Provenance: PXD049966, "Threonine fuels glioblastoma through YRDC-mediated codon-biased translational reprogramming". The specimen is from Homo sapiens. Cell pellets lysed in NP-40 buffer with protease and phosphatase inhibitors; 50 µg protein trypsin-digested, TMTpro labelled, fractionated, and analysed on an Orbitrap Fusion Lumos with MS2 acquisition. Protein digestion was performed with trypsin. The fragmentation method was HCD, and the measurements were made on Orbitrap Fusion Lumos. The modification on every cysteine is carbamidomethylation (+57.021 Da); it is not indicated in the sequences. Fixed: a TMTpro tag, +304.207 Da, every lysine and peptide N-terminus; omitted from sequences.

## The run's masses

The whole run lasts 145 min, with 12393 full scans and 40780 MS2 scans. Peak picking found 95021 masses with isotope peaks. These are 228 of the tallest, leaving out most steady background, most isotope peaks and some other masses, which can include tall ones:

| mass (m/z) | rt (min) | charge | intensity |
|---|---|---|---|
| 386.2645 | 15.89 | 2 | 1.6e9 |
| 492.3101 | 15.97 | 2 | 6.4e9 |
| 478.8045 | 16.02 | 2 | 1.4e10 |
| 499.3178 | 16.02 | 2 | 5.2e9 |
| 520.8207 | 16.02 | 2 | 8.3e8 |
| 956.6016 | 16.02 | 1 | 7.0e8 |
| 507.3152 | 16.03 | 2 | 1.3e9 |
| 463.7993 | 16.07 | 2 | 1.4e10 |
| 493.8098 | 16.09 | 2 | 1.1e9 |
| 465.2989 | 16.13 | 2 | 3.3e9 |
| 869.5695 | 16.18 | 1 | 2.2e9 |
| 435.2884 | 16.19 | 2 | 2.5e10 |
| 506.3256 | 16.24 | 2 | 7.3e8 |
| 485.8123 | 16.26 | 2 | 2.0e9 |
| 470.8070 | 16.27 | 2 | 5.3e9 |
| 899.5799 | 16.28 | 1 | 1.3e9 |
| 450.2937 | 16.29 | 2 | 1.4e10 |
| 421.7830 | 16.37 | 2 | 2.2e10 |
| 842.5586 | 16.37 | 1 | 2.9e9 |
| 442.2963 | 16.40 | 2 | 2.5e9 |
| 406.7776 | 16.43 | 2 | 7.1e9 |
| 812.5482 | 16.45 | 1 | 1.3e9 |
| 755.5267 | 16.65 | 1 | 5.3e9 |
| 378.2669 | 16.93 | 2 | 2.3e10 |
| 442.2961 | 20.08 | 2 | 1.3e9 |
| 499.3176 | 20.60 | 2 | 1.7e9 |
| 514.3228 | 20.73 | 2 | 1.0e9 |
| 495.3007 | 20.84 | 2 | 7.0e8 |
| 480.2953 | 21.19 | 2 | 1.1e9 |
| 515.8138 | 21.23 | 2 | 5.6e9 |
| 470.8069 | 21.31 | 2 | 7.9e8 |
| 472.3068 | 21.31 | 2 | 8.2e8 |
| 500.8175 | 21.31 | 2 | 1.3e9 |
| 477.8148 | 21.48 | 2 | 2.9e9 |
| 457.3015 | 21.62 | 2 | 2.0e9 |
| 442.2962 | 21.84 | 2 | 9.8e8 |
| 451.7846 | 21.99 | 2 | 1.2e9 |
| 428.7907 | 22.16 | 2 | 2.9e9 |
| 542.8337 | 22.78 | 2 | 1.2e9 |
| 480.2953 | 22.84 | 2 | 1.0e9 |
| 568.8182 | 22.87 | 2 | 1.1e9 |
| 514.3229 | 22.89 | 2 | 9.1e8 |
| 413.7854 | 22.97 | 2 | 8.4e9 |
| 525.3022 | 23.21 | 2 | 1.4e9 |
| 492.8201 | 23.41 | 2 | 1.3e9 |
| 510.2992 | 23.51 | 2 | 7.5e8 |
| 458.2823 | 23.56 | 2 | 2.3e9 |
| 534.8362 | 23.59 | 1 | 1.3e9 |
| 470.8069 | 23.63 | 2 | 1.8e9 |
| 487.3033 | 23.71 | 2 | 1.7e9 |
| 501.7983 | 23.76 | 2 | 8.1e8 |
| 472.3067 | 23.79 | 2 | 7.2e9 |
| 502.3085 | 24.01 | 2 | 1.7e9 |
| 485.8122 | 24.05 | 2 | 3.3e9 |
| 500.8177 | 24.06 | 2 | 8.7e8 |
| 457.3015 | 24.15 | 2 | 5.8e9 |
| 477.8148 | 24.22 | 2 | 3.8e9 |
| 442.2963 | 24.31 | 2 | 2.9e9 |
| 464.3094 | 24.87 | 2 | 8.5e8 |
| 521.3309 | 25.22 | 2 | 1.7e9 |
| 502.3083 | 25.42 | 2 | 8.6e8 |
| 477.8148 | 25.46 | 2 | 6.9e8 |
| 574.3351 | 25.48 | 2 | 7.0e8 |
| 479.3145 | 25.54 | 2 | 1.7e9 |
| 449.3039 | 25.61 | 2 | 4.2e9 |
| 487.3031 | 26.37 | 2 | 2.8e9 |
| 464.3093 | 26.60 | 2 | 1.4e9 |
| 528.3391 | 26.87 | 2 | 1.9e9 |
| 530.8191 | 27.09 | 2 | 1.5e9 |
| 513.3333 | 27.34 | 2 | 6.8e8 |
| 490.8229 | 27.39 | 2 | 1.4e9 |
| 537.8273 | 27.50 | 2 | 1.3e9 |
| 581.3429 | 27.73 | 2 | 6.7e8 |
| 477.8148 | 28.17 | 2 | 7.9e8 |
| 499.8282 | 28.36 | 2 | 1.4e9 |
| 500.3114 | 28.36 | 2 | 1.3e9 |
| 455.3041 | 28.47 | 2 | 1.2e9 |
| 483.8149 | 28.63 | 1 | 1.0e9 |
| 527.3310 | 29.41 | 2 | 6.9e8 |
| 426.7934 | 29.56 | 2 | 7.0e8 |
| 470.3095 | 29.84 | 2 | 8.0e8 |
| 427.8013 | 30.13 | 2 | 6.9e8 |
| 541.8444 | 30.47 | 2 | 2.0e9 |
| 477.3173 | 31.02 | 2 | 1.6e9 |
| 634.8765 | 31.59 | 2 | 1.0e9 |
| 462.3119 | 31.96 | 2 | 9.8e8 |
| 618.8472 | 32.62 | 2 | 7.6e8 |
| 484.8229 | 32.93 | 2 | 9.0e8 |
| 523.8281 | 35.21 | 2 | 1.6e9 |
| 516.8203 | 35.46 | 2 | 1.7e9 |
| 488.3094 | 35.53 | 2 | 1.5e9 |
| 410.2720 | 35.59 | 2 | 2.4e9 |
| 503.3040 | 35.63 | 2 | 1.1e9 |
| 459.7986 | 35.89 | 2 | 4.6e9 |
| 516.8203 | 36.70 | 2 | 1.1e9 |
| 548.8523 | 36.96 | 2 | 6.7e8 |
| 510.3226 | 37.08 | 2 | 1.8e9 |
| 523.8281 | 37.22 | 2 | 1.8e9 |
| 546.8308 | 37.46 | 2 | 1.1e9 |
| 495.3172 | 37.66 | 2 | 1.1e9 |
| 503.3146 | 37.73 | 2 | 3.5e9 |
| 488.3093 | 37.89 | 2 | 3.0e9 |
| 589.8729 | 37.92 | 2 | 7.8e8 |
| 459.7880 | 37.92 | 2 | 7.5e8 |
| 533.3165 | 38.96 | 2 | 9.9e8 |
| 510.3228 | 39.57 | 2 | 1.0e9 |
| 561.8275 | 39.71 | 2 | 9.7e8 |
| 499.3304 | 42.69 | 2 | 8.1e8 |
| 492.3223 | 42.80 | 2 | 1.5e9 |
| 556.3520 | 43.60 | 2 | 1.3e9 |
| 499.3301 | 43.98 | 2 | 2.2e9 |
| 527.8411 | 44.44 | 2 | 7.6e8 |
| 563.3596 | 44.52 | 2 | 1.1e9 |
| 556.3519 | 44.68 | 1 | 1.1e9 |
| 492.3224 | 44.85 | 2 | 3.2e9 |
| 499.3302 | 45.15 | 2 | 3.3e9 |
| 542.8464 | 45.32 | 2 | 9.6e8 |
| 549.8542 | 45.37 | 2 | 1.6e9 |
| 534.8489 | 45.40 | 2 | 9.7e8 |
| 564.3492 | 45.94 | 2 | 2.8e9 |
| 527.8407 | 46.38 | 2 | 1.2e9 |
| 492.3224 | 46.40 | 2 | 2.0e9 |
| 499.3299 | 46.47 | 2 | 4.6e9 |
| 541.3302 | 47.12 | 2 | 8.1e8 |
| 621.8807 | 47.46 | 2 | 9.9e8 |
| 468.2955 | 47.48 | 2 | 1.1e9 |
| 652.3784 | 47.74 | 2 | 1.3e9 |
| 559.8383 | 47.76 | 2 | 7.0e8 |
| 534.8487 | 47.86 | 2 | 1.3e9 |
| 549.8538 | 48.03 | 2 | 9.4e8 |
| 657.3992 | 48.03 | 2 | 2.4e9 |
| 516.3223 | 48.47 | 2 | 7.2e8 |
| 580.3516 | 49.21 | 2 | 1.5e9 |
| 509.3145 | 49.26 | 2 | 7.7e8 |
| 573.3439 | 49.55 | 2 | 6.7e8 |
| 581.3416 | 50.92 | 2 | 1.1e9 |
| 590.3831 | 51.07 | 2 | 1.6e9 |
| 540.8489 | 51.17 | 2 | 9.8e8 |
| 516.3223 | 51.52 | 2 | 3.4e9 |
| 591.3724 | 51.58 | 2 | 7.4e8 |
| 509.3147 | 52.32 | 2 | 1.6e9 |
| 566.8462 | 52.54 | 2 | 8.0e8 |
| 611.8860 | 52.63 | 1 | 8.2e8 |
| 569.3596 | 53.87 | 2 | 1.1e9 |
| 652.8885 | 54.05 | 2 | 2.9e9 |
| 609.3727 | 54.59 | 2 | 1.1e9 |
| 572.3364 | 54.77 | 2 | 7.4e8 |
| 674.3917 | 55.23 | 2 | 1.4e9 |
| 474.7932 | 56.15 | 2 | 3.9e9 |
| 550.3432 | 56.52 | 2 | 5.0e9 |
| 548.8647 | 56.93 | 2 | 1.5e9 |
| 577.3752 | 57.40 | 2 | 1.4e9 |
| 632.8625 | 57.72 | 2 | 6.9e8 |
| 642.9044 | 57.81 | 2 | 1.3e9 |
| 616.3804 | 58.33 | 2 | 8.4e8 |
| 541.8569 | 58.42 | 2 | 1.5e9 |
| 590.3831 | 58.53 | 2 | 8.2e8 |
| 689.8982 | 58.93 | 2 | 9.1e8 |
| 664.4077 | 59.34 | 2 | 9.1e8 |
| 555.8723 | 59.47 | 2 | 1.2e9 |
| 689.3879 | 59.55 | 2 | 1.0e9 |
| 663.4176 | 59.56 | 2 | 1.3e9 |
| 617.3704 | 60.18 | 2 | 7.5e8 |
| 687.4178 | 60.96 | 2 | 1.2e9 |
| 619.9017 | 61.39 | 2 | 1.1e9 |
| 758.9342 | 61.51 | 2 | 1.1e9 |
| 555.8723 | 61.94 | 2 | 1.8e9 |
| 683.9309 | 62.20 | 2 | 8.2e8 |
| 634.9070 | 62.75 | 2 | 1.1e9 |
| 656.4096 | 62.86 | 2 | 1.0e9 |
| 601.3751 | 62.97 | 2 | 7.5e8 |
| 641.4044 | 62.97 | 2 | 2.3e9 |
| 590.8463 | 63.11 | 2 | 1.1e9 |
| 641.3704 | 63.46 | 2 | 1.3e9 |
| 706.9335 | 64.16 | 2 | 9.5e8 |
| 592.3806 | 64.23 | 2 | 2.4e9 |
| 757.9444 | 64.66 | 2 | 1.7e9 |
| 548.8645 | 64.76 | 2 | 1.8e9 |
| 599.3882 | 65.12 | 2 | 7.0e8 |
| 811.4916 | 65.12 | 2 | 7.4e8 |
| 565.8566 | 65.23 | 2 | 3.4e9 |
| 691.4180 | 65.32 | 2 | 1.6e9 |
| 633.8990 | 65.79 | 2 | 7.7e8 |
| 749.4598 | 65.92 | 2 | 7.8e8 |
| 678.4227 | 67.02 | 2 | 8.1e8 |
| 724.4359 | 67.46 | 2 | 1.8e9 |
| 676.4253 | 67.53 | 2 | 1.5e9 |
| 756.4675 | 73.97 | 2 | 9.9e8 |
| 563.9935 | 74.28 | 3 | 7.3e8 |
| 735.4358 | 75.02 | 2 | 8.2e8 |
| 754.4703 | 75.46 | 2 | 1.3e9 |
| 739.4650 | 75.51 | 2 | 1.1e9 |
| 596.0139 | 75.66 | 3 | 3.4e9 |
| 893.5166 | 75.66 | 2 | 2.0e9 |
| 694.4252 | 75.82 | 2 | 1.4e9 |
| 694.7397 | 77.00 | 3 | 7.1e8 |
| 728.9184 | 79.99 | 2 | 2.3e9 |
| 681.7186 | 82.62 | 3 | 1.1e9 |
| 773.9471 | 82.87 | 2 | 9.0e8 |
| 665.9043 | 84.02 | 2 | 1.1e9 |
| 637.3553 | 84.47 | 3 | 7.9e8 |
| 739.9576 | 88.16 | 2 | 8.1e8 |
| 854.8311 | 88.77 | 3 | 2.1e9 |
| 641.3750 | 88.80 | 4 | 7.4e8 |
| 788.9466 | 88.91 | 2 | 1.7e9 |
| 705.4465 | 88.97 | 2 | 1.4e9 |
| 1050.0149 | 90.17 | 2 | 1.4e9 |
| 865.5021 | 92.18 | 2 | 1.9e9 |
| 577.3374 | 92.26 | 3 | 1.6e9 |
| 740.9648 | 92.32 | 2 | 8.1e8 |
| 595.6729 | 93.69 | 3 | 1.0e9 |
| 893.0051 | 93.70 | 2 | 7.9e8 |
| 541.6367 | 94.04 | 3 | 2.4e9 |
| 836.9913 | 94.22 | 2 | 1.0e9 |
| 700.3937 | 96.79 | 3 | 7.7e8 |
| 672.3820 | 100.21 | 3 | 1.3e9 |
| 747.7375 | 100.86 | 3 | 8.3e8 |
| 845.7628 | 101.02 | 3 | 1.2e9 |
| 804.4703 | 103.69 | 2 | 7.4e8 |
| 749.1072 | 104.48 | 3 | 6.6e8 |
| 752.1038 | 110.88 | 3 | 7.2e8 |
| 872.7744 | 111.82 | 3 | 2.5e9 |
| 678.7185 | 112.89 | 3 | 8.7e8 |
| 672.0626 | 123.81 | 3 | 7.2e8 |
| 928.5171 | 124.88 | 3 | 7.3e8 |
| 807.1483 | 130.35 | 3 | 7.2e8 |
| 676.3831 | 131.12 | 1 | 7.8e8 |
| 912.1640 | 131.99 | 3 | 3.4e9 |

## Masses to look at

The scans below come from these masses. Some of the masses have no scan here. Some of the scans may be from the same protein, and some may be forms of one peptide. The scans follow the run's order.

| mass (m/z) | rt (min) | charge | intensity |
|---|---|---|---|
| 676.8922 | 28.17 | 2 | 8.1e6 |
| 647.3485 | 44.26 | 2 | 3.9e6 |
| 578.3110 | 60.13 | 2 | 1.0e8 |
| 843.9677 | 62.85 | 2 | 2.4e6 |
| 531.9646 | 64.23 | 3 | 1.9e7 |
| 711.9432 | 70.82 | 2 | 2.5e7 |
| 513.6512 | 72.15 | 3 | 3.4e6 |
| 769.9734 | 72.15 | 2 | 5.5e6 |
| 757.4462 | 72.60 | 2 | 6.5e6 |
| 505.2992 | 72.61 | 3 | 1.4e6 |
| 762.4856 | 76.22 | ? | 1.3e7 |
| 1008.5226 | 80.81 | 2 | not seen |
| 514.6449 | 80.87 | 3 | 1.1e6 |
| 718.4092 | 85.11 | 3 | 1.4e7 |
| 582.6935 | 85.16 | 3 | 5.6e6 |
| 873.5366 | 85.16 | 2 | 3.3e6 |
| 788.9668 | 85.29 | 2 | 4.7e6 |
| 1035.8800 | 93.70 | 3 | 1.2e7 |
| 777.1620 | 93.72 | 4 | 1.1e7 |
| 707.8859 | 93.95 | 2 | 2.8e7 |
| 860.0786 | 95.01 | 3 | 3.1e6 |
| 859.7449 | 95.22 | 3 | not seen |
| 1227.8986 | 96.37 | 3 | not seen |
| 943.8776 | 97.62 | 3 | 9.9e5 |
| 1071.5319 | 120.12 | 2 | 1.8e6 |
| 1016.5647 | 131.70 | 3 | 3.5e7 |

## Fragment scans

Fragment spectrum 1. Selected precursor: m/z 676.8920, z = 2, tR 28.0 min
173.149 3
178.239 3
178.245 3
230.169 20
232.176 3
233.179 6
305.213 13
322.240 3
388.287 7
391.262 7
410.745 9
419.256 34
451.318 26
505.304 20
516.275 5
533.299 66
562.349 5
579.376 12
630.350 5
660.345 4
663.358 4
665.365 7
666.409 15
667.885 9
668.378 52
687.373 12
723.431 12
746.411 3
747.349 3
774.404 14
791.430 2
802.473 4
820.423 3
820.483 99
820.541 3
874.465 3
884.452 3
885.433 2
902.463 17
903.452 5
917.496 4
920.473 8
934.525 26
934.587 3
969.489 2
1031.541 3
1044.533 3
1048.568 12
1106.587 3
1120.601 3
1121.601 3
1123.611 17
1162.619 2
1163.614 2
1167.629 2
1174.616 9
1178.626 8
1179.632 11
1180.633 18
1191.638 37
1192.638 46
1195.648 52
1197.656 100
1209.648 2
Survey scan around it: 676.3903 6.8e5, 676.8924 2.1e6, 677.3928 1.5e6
Putative peptide: NNPGSQK
Assignment confidence: 99%
Assigned peaks: 820.48 y5, 533.30 b2, 668.38 precursor-NH3++, 419.26 b1, 451.32 y1, 934.53 y6, 505.30 a2, 902.46 b6, 666.41 y3, 774.40 b5, 305.21 tag ion, 579.38 y2, 723.43 y4, 687.37 b4, 667.89 precursor-H2O++, 410.75 y5++, 391.26 a1, 630.35 b3, 516.28 b2-NH3, 562.35 y2-NH3, 917.50 y6-NH3, 802.47 y5-H2O, 884.45 b6-H2O, 874.47 a6, 746.41 a5, 885.43 b6-NH3

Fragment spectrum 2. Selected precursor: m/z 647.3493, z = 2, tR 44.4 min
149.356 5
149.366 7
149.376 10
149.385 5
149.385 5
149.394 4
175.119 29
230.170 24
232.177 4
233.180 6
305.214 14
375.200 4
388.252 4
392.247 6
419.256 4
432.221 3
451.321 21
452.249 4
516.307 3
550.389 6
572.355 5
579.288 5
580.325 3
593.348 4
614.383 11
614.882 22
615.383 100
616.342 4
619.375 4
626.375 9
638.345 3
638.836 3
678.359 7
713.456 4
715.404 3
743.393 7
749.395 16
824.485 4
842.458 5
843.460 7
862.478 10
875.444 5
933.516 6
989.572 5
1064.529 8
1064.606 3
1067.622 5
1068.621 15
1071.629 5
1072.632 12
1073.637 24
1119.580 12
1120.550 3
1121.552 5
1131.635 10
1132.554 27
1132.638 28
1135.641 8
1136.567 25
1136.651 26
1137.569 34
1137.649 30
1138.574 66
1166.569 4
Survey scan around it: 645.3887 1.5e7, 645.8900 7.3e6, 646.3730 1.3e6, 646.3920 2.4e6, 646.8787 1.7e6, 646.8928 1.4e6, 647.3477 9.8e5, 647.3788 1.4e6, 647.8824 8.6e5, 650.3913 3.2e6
Putative peptide: NCVAIAADR
Assignment confidence: 90%
Assigned peaks: 175.12 y1, 749.40 b4, 305.21 tag ion, 1119.58 b8, 862.48 b5, 678.36 b3, 933.52 b6, 579.29 b2, 875.44 y8, 419.26 b1, 616.34 y6, 638.84 precursor-NH3++, 638.35 precursor-H2O++, 432.22 y4, 715.40 y7

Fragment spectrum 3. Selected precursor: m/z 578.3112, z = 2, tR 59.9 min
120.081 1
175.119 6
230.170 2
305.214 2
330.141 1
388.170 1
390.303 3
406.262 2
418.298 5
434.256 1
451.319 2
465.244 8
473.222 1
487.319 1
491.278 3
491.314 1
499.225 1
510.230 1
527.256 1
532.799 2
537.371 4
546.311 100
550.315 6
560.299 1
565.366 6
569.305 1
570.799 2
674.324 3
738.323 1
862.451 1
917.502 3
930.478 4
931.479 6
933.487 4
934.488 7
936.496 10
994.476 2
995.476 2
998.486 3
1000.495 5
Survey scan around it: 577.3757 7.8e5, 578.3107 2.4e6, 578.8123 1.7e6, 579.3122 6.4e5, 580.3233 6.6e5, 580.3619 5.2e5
Putative peptide: IFPM[+15.9949]GDR
Assignment confidence: 90%
Assigned peaks: 546.31 precursor-CH4SO++, 175.12 y1, 565.37 b2, 418.30 b1, 537.37 a2, 390.30 a1, 917.50 b6-CH4SO, 674.32 y6-CH4SO, 305.21 tag ion, 738.32 y6, 569.31 precursor-H2O++, 527.26 y5-CH4SO, 120.08 imm F, 330.14 y3-NH3

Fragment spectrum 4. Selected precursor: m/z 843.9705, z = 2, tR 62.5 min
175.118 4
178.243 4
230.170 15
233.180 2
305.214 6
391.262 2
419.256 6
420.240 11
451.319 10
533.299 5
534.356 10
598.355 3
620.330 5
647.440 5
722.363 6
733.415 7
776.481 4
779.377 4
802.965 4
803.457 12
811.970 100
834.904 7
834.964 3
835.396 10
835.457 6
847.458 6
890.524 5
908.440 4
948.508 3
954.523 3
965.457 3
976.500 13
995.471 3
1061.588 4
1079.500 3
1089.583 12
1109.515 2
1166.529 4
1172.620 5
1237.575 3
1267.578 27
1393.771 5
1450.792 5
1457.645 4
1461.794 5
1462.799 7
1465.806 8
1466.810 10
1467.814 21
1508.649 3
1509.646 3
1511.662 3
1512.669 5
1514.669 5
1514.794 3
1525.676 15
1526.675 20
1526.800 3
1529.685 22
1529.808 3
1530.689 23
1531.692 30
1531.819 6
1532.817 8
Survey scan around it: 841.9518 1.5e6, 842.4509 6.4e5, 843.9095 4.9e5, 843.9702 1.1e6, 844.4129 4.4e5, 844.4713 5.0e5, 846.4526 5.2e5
Putative peptide: NNSLNELM[+15.9949]K
Assignment confidence: 90%
Assigned peaks: 811.97 precursor-CH4SO++, 976.50 b6, 1089.58 b7, 451.32 y1, 534.36 y2-CH4SO, 733.42 b4, 847.46 b5, 835.46 precursor-NH3++, 419.26 b1, 305.21 tag ion, 647.44 y3-CH4SO, 890.52 y5-CH4SO, 533.30 b2, 620.33 b3, 1172.62 b8-CH4SO, 1061.59 a7, 776.48 y4-CH4SO, 948.51 a6, 598.36 y2, 954.52 y5, 834.96 precursor-H2O++, 391.26 a1
Apparently also in the isolation window: DTSNWSNQFQR [z=2] - 175.12 y1, 722.36 b4, 779.38 y6, 908.44 b5, 965.46 y7, 995.47 b6, 1079.50 y8, 1109.52 b7, 1166.53 y9, 1237.58 b8, 1267.58 y10

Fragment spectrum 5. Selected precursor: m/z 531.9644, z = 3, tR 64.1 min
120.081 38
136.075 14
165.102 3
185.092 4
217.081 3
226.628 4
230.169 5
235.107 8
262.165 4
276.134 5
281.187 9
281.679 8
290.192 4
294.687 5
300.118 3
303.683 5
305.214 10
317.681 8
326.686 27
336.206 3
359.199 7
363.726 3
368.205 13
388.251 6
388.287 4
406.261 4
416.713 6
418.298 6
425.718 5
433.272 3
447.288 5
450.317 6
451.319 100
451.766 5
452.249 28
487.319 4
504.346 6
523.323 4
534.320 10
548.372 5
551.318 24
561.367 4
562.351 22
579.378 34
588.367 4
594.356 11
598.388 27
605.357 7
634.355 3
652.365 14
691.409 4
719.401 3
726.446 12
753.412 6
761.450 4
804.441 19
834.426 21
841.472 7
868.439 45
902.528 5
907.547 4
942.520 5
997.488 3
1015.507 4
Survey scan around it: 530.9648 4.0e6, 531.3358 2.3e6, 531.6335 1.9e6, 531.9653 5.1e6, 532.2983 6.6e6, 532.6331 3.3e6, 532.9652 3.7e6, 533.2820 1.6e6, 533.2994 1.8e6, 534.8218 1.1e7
Putative peptide: M[+15.9949]VTTDFQK
Assignment confidence: 99%
Assigned peaks: 451.32 y1, 868.44 b5, 120.08 imm F, 579.38 y2, 452.25 b1, 551.32 b2, 562.35 y2-NH3, 804.44 b5-CH4SO, 652.37 b3, 726.45 y3, 305.21 tag ion, 281.68 y2-NH3++, 841.47 y4, 753.41 b4, 276.13 internal-FQ, 942.52 y5, 1015.51 b6, 523.32 a2, 487.32 b2-CH4SO, 561.37 y2-H2O, 290.19 y2++, 588.37 b3-CH4SO, 217.08 internal-TD, 363.73 y3++, 634.36 b3-H2O, 997.49 b6-H2O

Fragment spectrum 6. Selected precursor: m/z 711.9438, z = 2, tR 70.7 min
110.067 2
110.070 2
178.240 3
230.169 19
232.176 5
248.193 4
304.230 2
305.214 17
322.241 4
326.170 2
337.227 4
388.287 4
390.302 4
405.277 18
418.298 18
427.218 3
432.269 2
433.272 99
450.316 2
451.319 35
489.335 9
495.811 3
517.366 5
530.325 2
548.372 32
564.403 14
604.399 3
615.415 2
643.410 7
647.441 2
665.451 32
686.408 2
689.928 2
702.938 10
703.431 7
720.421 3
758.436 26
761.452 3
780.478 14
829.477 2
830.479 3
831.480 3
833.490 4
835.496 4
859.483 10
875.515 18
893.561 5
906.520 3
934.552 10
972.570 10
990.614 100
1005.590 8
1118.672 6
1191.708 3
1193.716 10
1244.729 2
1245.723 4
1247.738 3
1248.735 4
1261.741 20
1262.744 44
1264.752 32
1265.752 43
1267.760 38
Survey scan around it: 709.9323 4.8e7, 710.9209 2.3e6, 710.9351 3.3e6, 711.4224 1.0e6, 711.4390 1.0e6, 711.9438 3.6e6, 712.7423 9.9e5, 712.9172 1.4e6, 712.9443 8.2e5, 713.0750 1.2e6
Putative peptide: QPLDTLK
Assignment confidence: 50%
Other possibilities: QPLDTIK (confidence 50%)
Assigned peaks, assuming the first: 990.61 y6, 433.27 b1, 451.32 y1, 665.45 y3, 758.44 b4, 405.28 a1, 305.21 tag ion, 564.40 y2, 780.48 y4, 702.94 precursor-H2O++, 972.57 b6, 859.48 b5, 703.43 precursor-NH3++, 643.41 b3, 893.56 y5, 495.81 y6++, 427.22 internal-PLDT, 615.42 a3, 530.33 b2, 326.17 internal-PLD, 647.44 y3-H2O

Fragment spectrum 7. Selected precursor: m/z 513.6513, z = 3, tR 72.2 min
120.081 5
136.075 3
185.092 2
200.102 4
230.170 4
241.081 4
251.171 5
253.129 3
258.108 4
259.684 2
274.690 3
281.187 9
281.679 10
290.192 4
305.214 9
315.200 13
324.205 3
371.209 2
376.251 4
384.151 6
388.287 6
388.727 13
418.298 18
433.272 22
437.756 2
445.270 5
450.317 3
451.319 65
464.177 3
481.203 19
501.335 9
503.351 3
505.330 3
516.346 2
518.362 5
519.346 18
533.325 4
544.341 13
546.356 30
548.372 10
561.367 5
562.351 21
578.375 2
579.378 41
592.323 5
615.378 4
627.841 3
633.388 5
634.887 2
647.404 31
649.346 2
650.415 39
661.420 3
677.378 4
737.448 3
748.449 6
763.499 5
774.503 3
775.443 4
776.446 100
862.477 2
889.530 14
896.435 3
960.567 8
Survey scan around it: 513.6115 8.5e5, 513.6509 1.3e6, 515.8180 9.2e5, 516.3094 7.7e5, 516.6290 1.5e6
Putative peptide: LTQELAQK
Assignment confidence: 99%
Assigned peaks: 776.45 b4, 451.32 y1, 579.38 y2, 650.42 y3, 647.40 b3, 562.35 y2-NH3, 418.30 b1, 519.35 b2, 889.53 b5, 281.68 y2-NH3++, 501.34 b2-H2O, 305.21 tag ion, 960.57 b6, 748.45 a4, 561.37 y2-H2O, 633.39 y3-NH3, 763.50 y4, 200.10 internal-AQ, 258.11 internal-QE, 290.19 y2++

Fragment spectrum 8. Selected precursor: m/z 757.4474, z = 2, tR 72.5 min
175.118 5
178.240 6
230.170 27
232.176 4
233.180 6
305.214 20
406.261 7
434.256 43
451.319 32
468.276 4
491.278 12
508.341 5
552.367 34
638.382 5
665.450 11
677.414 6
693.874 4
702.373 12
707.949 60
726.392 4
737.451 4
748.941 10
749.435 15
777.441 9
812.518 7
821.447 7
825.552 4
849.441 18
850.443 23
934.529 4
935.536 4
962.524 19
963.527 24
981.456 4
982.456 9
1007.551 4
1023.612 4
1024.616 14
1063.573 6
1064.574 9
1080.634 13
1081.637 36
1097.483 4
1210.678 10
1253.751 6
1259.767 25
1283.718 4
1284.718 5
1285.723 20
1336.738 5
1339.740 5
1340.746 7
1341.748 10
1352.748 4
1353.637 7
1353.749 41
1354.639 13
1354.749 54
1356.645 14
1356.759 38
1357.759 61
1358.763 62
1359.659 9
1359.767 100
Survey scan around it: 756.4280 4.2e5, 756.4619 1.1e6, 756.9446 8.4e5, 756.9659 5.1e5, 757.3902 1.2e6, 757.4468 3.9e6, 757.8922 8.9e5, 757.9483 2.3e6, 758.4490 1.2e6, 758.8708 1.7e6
Putative peptide: EGPNFITK
Assignment confidence: 99%
Assigned peaks: 434.26 b1, 552.37 y2, 451.32 y1, 305.21 tag ion, 962.52 b6, 849.44 b5, 1080.63 y7, 702.37 b4, 491.28 b2, 665.45 y3, 821.45 a5, 406.26 a1, 812.52 y4, 1063.57 b7, 935.54 a6 iso1, 934.53 a6, 1023.61 y6

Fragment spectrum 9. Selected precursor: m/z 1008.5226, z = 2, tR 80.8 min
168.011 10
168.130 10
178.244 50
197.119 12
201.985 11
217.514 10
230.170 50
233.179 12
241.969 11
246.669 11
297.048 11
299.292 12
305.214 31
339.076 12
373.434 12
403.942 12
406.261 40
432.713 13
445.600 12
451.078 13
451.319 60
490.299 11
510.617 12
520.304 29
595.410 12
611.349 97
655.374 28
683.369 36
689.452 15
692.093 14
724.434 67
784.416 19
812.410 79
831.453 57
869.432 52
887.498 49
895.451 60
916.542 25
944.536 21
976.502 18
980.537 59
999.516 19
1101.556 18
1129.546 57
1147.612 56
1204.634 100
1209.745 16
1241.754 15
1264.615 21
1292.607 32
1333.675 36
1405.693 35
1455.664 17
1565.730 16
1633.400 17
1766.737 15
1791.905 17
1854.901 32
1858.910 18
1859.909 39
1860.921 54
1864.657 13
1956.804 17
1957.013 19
Putative peptide: TNYEGPYYICK
Assignment confidence: 99%
Assigned peaks: 1204.63 y7, 611.35 y2, 812.41 b4, 724.43 y3, 451.32 y1, 1129.55 b7, 1147.61 y6, 869.43 b5, 887.50 y4, 406.26 b1, 1333.68 y8, 683.37 b3, 1405.69 b9, 1292.61 b8, 305.21 tag ion, 520.30 b2, 655.37 a3, 1264.62 a8, 784.42 a4, 999.52 precursor-H2O++, 1101.56 a7, 1565.73 b10

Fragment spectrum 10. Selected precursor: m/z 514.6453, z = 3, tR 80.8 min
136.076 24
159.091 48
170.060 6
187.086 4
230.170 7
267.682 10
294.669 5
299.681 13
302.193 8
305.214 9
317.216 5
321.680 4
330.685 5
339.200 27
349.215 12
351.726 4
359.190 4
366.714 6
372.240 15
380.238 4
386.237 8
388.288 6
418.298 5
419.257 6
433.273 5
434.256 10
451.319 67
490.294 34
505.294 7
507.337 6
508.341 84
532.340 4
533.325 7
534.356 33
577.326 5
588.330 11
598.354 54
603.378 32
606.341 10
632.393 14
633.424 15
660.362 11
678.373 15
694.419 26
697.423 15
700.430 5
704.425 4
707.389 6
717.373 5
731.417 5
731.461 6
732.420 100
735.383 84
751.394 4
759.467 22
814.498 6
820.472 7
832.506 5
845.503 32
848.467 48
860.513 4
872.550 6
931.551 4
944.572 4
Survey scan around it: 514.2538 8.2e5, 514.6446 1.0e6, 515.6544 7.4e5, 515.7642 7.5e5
Putative peptide: NALEIVM[+15.9949]K
Assignment confidence: 99%
Assigned peaks: 732.42 b4, 451.32 y1, 598.35 y2, 490.29 b2, 534.36 y2-CH4SO, 603.38 b3, 845.50 b5, 697.42 y3, 633.42 y3-CH4SO, 299.68 y2++, 349.22 y3++, 267.68 y2-CH4SO++, 305.21 tag ion, 419.26 b1, 317.22 y3-CH4SO++, 704.43 a4, 944.57 b6

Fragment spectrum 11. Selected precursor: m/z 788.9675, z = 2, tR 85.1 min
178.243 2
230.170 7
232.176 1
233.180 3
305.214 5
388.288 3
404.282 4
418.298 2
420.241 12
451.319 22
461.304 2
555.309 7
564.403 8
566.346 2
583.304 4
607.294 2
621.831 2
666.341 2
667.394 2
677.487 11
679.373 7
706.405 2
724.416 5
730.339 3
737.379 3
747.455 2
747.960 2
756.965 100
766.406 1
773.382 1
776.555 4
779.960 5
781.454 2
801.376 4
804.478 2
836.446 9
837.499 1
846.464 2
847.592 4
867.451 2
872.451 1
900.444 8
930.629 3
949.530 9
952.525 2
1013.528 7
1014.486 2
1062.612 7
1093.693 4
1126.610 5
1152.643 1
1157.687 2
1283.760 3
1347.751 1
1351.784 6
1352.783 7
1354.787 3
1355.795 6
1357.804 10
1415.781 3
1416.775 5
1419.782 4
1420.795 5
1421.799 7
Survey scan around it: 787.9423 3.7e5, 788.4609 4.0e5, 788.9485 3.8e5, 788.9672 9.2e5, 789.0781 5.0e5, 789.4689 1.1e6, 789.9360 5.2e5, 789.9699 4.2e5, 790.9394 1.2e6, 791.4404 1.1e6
Putative peptide: DYM[+15.9949]AVLIK
Assignment confidence: 99%
Assigned peaks: 756.97 precursor-CH4SO++, 451.32 y1, 420.24 b1, 677.49 y3, 836.45 b5-CH4SO, 949.53 b6-CH4SO, 564.40 y2, 900.44 b5, 555.31 a2, 1013.53 b6, 1062.61 b7-CH4SO, 305.21 tag ion, 1126.61 b7, 779.96 precursor-H2O++, 776.56 y4, 847.59 y5, 801.38 b4, 1093.69 y7-CH4SO, 583.30 b2, 737.38 b4-CH4SO, 730.34 b3, 930.63 y6-CH4SO, 666.34 b3-CH4SO, 1157.69 y7, 773.38 a4, 872.45 a5

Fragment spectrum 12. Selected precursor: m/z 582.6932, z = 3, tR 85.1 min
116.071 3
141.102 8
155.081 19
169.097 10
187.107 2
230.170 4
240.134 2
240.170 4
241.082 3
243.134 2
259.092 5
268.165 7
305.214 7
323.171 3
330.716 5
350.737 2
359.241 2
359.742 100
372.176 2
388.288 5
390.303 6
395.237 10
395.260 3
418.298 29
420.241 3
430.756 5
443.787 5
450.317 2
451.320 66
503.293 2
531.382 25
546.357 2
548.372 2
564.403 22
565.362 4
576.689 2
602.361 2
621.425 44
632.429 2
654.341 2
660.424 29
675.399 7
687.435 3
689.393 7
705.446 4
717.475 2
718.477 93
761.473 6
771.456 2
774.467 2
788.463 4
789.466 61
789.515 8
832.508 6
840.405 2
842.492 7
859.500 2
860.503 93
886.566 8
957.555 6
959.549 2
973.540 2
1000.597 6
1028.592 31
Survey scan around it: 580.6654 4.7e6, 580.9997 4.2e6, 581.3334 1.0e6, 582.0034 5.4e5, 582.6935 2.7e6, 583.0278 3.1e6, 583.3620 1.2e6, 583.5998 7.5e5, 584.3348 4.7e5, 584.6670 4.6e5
Putative peptide: IIEEAPAPGIK
Assignment confidence: 99%
Assigned peaks: 359.74 y4++, 860.50 b5, 718.48 y4, 451.32 y1, 789.47 b4, 621.43 y3, 1028.59 b7, 418.30 b1, 660.42 b3, 531.38 b2, 564.40 y2, 155.08 internal-PG, 169.10 internal-AP, 886.57 y6, 141.10 internal-AP-CO, 789.52 y5, 842.49 b5-H2O, 305.21 tag ion, 268.17 internal-PGI, 390.30 a1, 761.47 a4, 957.56 b6, 1000.60 a7, 832.51 a5, 443.79 y6++, 259.09 internal-EE, 395.26 y5++, 323.17 internal-PAPG, 241.08 internal-EE-H2O, 771.46 b4-H2O, 243.13 internal-IE, 372.18 internal-IEE, 632.43 a3, 240.13 internal-APA, 576.69 precursor-H2O+++

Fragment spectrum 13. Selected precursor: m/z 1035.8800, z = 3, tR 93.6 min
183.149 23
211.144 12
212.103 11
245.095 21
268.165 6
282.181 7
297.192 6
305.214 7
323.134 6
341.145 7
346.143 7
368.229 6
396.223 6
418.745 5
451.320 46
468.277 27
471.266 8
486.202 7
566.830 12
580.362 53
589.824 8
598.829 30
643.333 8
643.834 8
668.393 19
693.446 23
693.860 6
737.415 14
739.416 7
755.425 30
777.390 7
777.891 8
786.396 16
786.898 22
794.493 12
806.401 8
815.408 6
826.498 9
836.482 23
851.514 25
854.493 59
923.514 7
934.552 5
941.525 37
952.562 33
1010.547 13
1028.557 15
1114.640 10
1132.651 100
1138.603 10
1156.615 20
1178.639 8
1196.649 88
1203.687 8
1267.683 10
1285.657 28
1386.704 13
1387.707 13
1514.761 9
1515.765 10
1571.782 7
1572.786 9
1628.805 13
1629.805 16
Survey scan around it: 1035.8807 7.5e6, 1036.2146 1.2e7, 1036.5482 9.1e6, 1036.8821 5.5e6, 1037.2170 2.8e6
Putative peptide: YLSSVSSQETQGGPLAPM[+15.9949]TGTIEK
Assignment confidence: 99%
Assigned peaks: 1132.65 y8-CH4SO, 1196.65 y8, 854.49 b5, 580.36 y2, 451.32 y1, 941.53 b6, 952.56 y6, 755.43 b4, 598.83 y8++, 1285.66 b9, 468.28 b1, 851.51 y5, 183.15 internal-PL-CO, 836.48 b5-H2O, 693.45 y3, 245.10 internal-PM[+15.9949], 1156.62 b8, 668.39 b3, 1629.81 b13 iso1, 1028.56 b7, 737.42 b4-H2O, 1628.81 b13, 1387.71 b10 iso1, 1386.70 b10, 1010.55 b7-H2O, 794.49 y4, 211.14 internal-PL, 566.83 y8-CH4SO++, 212.10 internal-GGP, 1515.77 b11 iso1, 1267.68 y9, 1138.60 b8-H2O, 1572.79 b12 iso1, 1514.76 b11, 826.50 a5, 1178.64 y8-H2O, 589.82 y8-H2O++, 1203.69 y9-CH4SO, 305.21 tag ion, 923.51 b6-H2O, 282.18 internal-PLA, 1571.78 b12, 739.42 y11++, 346.14 internal-PM[+15.9949]T, 268.17 internal-GPL, 934.55 y6-H2O

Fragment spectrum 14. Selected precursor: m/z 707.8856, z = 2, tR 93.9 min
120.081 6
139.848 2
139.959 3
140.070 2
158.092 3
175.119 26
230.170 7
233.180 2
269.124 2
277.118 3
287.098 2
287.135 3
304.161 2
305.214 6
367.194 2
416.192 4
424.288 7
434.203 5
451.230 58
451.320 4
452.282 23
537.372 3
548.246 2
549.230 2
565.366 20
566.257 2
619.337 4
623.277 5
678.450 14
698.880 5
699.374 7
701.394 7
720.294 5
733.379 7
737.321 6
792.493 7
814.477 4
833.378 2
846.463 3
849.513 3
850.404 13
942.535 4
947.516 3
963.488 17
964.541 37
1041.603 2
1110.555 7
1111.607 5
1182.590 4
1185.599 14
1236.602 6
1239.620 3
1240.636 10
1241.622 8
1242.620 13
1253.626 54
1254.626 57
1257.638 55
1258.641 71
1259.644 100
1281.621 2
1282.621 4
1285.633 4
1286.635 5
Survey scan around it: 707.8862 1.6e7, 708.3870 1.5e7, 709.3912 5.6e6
Putative peptide: FILNGDFER
Assignment confidence: 99%
Assigned peaks: 451.23 y3, 964.54 b6, 175.12 y1, 452.28 b1, 565.37 b2, 963.49 y8, 678.45 b3, 850.40 y7, 424.29 a1, 699.37 precursor-NH3++, 792.49 b4, 305.21 tag ion, 120.08 imm F, 737.32 y6, 623.28 y5, 720.29 y6-NH3, 1111.61 b7, 434.20 y3-NH3, 698.88 precursor-H2O++, 287.14 y2-NH3, 849.51 b5, 947.52 b6-NH3, 537.37 a2, 158.09 y1-NH3, 549.23 y4-NH3, 566.26 y4, 548.25 y4-H2O, 287.10 internal-NGD, 304.16 y2, 833.38 y7-NH3

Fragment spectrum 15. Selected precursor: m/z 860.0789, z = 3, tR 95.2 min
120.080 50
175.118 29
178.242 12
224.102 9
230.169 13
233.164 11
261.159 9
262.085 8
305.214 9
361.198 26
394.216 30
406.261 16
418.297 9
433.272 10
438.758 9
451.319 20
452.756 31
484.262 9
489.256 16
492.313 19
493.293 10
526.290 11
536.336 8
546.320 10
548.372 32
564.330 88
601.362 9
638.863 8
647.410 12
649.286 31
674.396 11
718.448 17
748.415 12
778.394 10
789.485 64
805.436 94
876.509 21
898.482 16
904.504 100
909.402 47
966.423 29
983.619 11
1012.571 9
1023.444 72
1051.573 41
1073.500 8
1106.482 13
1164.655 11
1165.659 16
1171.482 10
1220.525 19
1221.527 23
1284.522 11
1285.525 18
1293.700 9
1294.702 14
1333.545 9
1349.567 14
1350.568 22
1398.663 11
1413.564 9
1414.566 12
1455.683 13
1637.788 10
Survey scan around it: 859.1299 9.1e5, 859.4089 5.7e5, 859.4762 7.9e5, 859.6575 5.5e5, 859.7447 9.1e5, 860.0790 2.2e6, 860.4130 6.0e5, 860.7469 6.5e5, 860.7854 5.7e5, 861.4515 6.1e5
Putative peptide: TSAPSGVFLENM[+15.9949]GGPYCQWR with an M+1 precursor
Assignment confidence: 99%
Assigned peaks: 904.50 b7, 805.44 b6, 564.33 b3, 1023.44 y8, 120.08 imm F, 909.40 y6, 1051.57 b8, 649.29 y4, 966.42 y7, 175.12 y1, 361.20 y2, 1221.53 y10-CH4SO iso1, 1350.57 y11-CH4SO iso1, 876.51 a7, 1220.53 y10-CH4SO, 1285.53 y10 iso1, 1165.66 b9 iso1, 406.26 b1, 489.26 y3, 1349.57 y11-CH4SO, 1294.70 b10 iso1, 1106.48 y9-CH4SO, 1414.57 y11 iso1, 748.42 b5, 1164.66 b9, 1284.52 y10, 233.16 internal-FL-CO, 493.29 b2, 546.32 b3-H2O, 1293.70 b10, 1413.56 y11, 261.16 internal-FL, 305.21 tag ion, 262.09 internal-NM[+15.9949], 536.34 a3

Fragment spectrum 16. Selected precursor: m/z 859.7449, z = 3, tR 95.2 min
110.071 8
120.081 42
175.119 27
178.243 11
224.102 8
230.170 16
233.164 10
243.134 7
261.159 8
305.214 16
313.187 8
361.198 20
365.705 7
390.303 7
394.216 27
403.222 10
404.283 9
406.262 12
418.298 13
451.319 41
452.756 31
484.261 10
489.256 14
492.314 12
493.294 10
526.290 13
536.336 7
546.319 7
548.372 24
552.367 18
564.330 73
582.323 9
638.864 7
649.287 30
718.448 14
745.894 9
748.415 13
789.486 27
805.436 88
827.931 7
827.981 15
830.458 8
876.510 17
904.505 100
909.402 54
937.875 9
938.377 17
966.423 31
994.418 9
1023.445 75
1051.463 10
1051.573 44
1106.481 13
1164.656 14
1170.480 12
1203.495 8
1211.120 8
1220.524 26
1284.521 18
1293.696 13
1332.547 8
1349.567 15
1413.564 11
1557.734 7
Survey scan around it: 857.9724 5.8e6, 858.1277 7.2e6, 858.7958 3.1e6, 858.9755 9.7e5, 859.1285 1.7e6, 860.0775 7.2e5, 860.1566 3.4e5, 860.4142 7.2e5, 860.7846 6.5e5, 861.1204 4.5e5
Putative peptide: TSAPSGVFLENM[+15.9949]GGPYCQWR
Assignment confidence: 99%
Assigned peaks: 904.51 b7, 805.44 b6, 1023.45 y8, 564.33 b3, 909.40 y6, 1051.57 b8, 120.08 imm F, 966.42 y7, 649.29 y4, 175.12 y1, 1220.52 y10-CH4SO, 361.20 y2, 1284.52 y10, 876.51 a7, 305.21 tag ion, 1349.57 y11-CH4SO, 1164.66 b9, 489.26 y3, 748.42 b5, 1293.70 b10, 1106.48 y9-CH4SO, 1170.48 y9, 406.26 b1, 1413.56 y11, 233.16 internal-FL-CO, 493.29 b2, 261.16 internal-FL, 243.13 internal-LE, 546.32 b3-H2O, 536.34 a3

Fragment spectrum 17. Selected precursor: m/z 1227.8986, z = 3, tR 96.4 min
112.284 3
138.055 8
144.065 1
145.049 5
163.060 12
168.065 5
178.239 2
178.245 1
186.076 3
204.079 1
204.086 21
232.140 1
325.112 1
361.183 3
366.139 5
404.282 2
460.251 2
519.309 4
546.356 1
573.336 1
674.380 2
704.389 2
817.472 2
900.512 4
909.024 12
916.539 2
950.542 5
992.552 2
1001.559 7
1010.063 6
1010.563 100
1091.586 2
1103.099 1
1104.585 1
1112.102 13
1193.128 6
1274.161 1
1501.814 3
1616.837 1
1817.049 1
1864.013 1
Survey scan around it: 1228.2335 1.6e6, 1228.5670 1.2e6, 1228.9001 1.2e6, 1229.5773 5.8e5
Putative peptide: VDGQLVN[+1864.6342]LTLVEGR
Assignment confidence: 90%
Assigned peaks: 1010.56 Y1++, 204.09 HexNAc, 1112.10 Y2++, 909.02 Y0++, 138.06 HexNAc fragment, 1193.13 Y3++, 168.07 HexNAc-2H2O, 366.14 HexHexNAc, 519.31 b2, 186.08 HexNAc-H2O, 361.18 y3, 404.28 b1, 916.54 b6, 460.25 y4, 704.39 b4, 674.38 y6, 817.47 b5, 232.14 y2, 1817.05 Y0, 144.07 HexNAc fragment, 1274.16 Y4++, 573.34 y5

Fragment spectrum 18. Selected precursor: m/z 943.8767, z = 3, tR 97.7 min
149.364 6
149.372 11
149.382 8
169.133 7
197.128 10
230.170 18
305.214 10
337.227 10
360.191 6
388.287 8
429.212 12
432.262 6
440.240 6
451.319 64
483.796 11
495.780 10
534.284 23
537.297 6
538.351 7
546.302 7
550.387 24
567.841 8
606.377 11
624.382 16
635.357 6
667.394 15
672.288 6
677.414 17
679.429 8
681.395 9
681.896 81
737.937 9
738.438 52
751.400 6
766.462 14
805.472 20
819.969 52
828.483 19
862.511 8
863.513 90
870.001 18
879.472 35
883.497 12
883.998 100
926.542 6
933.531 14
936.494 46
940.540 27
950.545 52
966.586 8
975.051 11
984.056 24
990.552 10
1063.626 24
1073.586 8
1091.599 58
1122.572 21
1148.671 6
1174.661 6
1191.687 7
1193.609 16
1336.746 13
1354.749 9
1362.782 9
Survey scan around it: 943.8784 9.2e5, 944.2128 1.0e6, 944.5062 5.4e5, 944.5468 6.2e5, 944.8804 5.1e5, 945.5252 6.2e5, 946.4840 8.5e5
Putative peptide: GGDKPALDLYQLSPSEVK
Assignment confidence: 99%
Assigned peaks: 884.00 b11++, 863.51 y5, 681.90 b8++, 451.32 y1, 819.97 b10++, 950.55 y6, 738.44 b9++, 940.54 b12++, 550.39 y2, 984.06 b13++, 534.28 b3, 624.38 b7++, 766.46 y4, 1336.75 y9-H2O, 483.80 b4++, 975.05 b13-H2O++, 305.21 tag ion, 1354.75 y9, 1362.78 b8, 679.43 y3, 567.84 b6++, 966.59 b4, 1191.69 y8, 1148.67 y15++, 1174.66 y8-NH3, 432.26 y5++
Apparently also in the isolation window: STLAQQGTPVYSVAWGPDSEK [z=3] - 606.38 b3, 667.39 y3, 677.41 b4, 805.47 b5, 879.47 y5, 933.53 b6, 936.49 y6, 990.55 b7, 1091.60 b8, 1122.57 y7, 1193.61 y8

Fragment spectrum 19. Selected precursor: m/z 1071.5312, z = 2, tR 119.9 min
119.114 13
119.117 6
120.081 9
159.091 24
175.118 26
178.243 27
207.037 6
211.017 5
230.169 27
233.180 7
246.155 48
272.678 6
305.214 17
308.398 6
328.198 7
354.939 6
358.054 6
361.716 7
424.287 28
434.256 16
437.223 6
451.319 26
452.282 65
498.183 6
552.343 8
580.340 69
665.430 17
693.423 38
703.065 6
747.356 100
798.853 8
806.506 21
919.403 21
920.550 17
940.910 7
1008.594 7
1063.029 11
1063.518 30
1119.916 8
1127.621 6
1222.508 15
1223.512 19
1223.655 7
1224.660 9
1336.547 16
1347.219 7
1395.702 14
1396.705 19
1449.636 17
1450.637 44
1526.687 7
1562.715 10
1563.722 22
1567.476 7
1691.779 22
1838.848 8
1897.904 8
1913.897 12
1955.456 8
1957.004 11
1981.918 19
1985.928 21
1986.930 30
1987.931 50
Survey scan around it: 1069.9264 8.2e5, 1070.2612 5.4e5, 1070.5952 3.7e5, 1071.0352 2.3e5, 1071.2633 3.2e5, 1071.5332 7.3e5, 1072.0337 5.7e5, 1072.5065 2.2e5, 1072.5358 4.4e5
Putative peptide: FQILNSSEGDWWEAR
Assignment confidence: 99%
Assigned peaks: 747.36 y5, 580.34 b2, 452.28 b1, 246.16 y2, 693.42 b3, 424.29 a1, 175.12 y1, 159.09 imm W, 919.40 y7, 806.51 b4, 1223.51 y10 iso1, 1396.71 b10 iso1, 1449.64 y12, 305.21 tag ion, 920.55 b5, 665.43 a3, 1336.55 y11, 1222.51 y10, 1395.70 b10, 1562.72 y13, 120.08 imm F, 1224.66 b8 iso1, 552.34 a2, 1223.66 b8

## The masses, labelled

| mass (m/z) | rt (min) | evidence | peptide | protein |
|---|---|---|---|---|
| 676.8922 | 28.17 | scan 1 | NNPGSQK | PHKB |
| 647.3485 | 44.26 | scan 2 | NCVAIAADR | PSMB3 |
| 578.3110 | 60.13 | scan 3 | IFPM[+15.9949]GDR | PSMB3 |
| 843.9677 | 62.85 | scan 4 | NNSLNELM[+15.9949]K | SBNO1 |
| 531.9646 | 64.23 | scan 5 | M[+15.9949]VTTDFQK | PSMB3 |
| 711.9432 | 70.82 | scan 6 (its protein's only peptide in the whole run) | QPLDTLK (I or L uncertain) | MTARC2 (or a close relative) (rests on one peptide) |
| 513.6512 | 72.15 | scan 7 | LTQELAQK | ZC3H7A |
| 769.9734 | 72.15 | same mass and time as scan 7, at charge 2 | LTQELAQK | ZC3H7A |
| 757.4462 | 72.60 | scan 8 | EGPNFITK | PHKB |
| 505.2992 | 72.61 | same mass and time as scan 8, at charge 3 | EGPNFITK | PHKB |
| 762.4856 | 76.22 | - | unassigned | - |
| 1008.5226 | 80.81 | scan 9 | TNYEGPYYICK | ZC3H7A |
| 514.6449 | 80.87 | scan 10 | NALEIVM[+15.9949]K | SBNO1 |
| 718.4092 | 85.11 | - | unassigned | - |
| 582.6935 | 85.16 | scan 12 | IIEEAPAPGIK | MCCC1 |
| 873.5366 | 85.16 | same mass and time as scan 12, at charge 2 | IIEEAPAPGIK | MCCC1 |
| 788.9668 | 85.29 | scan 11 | DYM[+15.9949]AVLIK | CNTNAP1 |
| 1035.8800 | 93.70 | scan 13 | YLSSVSSQETQGGPLAPM[+15.9949]TGTIEK | MCCC1 |
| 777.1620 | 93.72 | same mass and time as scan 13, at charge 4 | YLSSVSSQETQGGPLAPM[+15.9949]TGTIEK | MCCC1 |
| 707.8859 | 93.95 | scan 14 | FILNGDFER | CNTNAP1 |
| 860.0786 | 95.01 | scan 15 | TSAPSGVFLENM[+15.9949]GGPYCQWR with an M+1 precursor | CNTNAP1 |
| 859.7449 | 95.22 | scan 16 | TSAPSGVFLENM[+15.9949]GGPYCQWR | CNTNAP1 |
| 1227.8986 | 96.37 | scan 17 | VDGQLVN[+1864.6342]LTLVEGR | CNTNAP1 |
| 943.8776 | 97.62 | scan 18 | GGDKPALDLYQLSPSEVK | PHKB |
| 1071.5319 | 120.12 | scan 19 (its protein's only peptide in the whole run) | FQILNSSEGDWWEAR | FYN (rests on one peptide) |
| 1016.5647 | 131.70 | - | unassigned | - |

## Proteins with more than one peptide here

- Scans 1, 8 and 18: 3 peptides of Phosphorylase b kinase regulatory subunit beta (PHKB, Q93100). These scans cover residues 422-428, 751-758 and 891-908 of its 1093 residues.
- Scans 2, 3 and 5: 3 peptides of Proteasome subunit beta type-3 (PSMB3, P49720). These scans cover residues 18-26 and 34-48 of its 205 residues.
- Scans 4 and 10: 2 peptides of Protein strawberry notch homolog 1 (SBNO1, A3KN83). These scans cover residues 160-168 and 1044-1051 of its 1393 residues.
- Scans 7 and 9: 2 peptides of Zinc finger CCCH domain-containing protein 7A (ZC3H7A, Q8IWR0). These scans cover residues 162-169 and 497-507 of its 971 residues.
- Scans 11, 14, 15, 16 and 17: 4 peptides of Contactin-associated protein 1 (CNTNAP1, P78357). These scans cover residues 286-294, 512-525, 815-834 and 1106-1113 of its 1384 residues.
- Scans 12 and 13: 2 peptides of Methylcrotonoyl-CoA carboxylase subunit alpha, mitochondrial (MCCC1, Q96RQ3). These scans cover residues 285-295 and 636-659 of its 725 residues.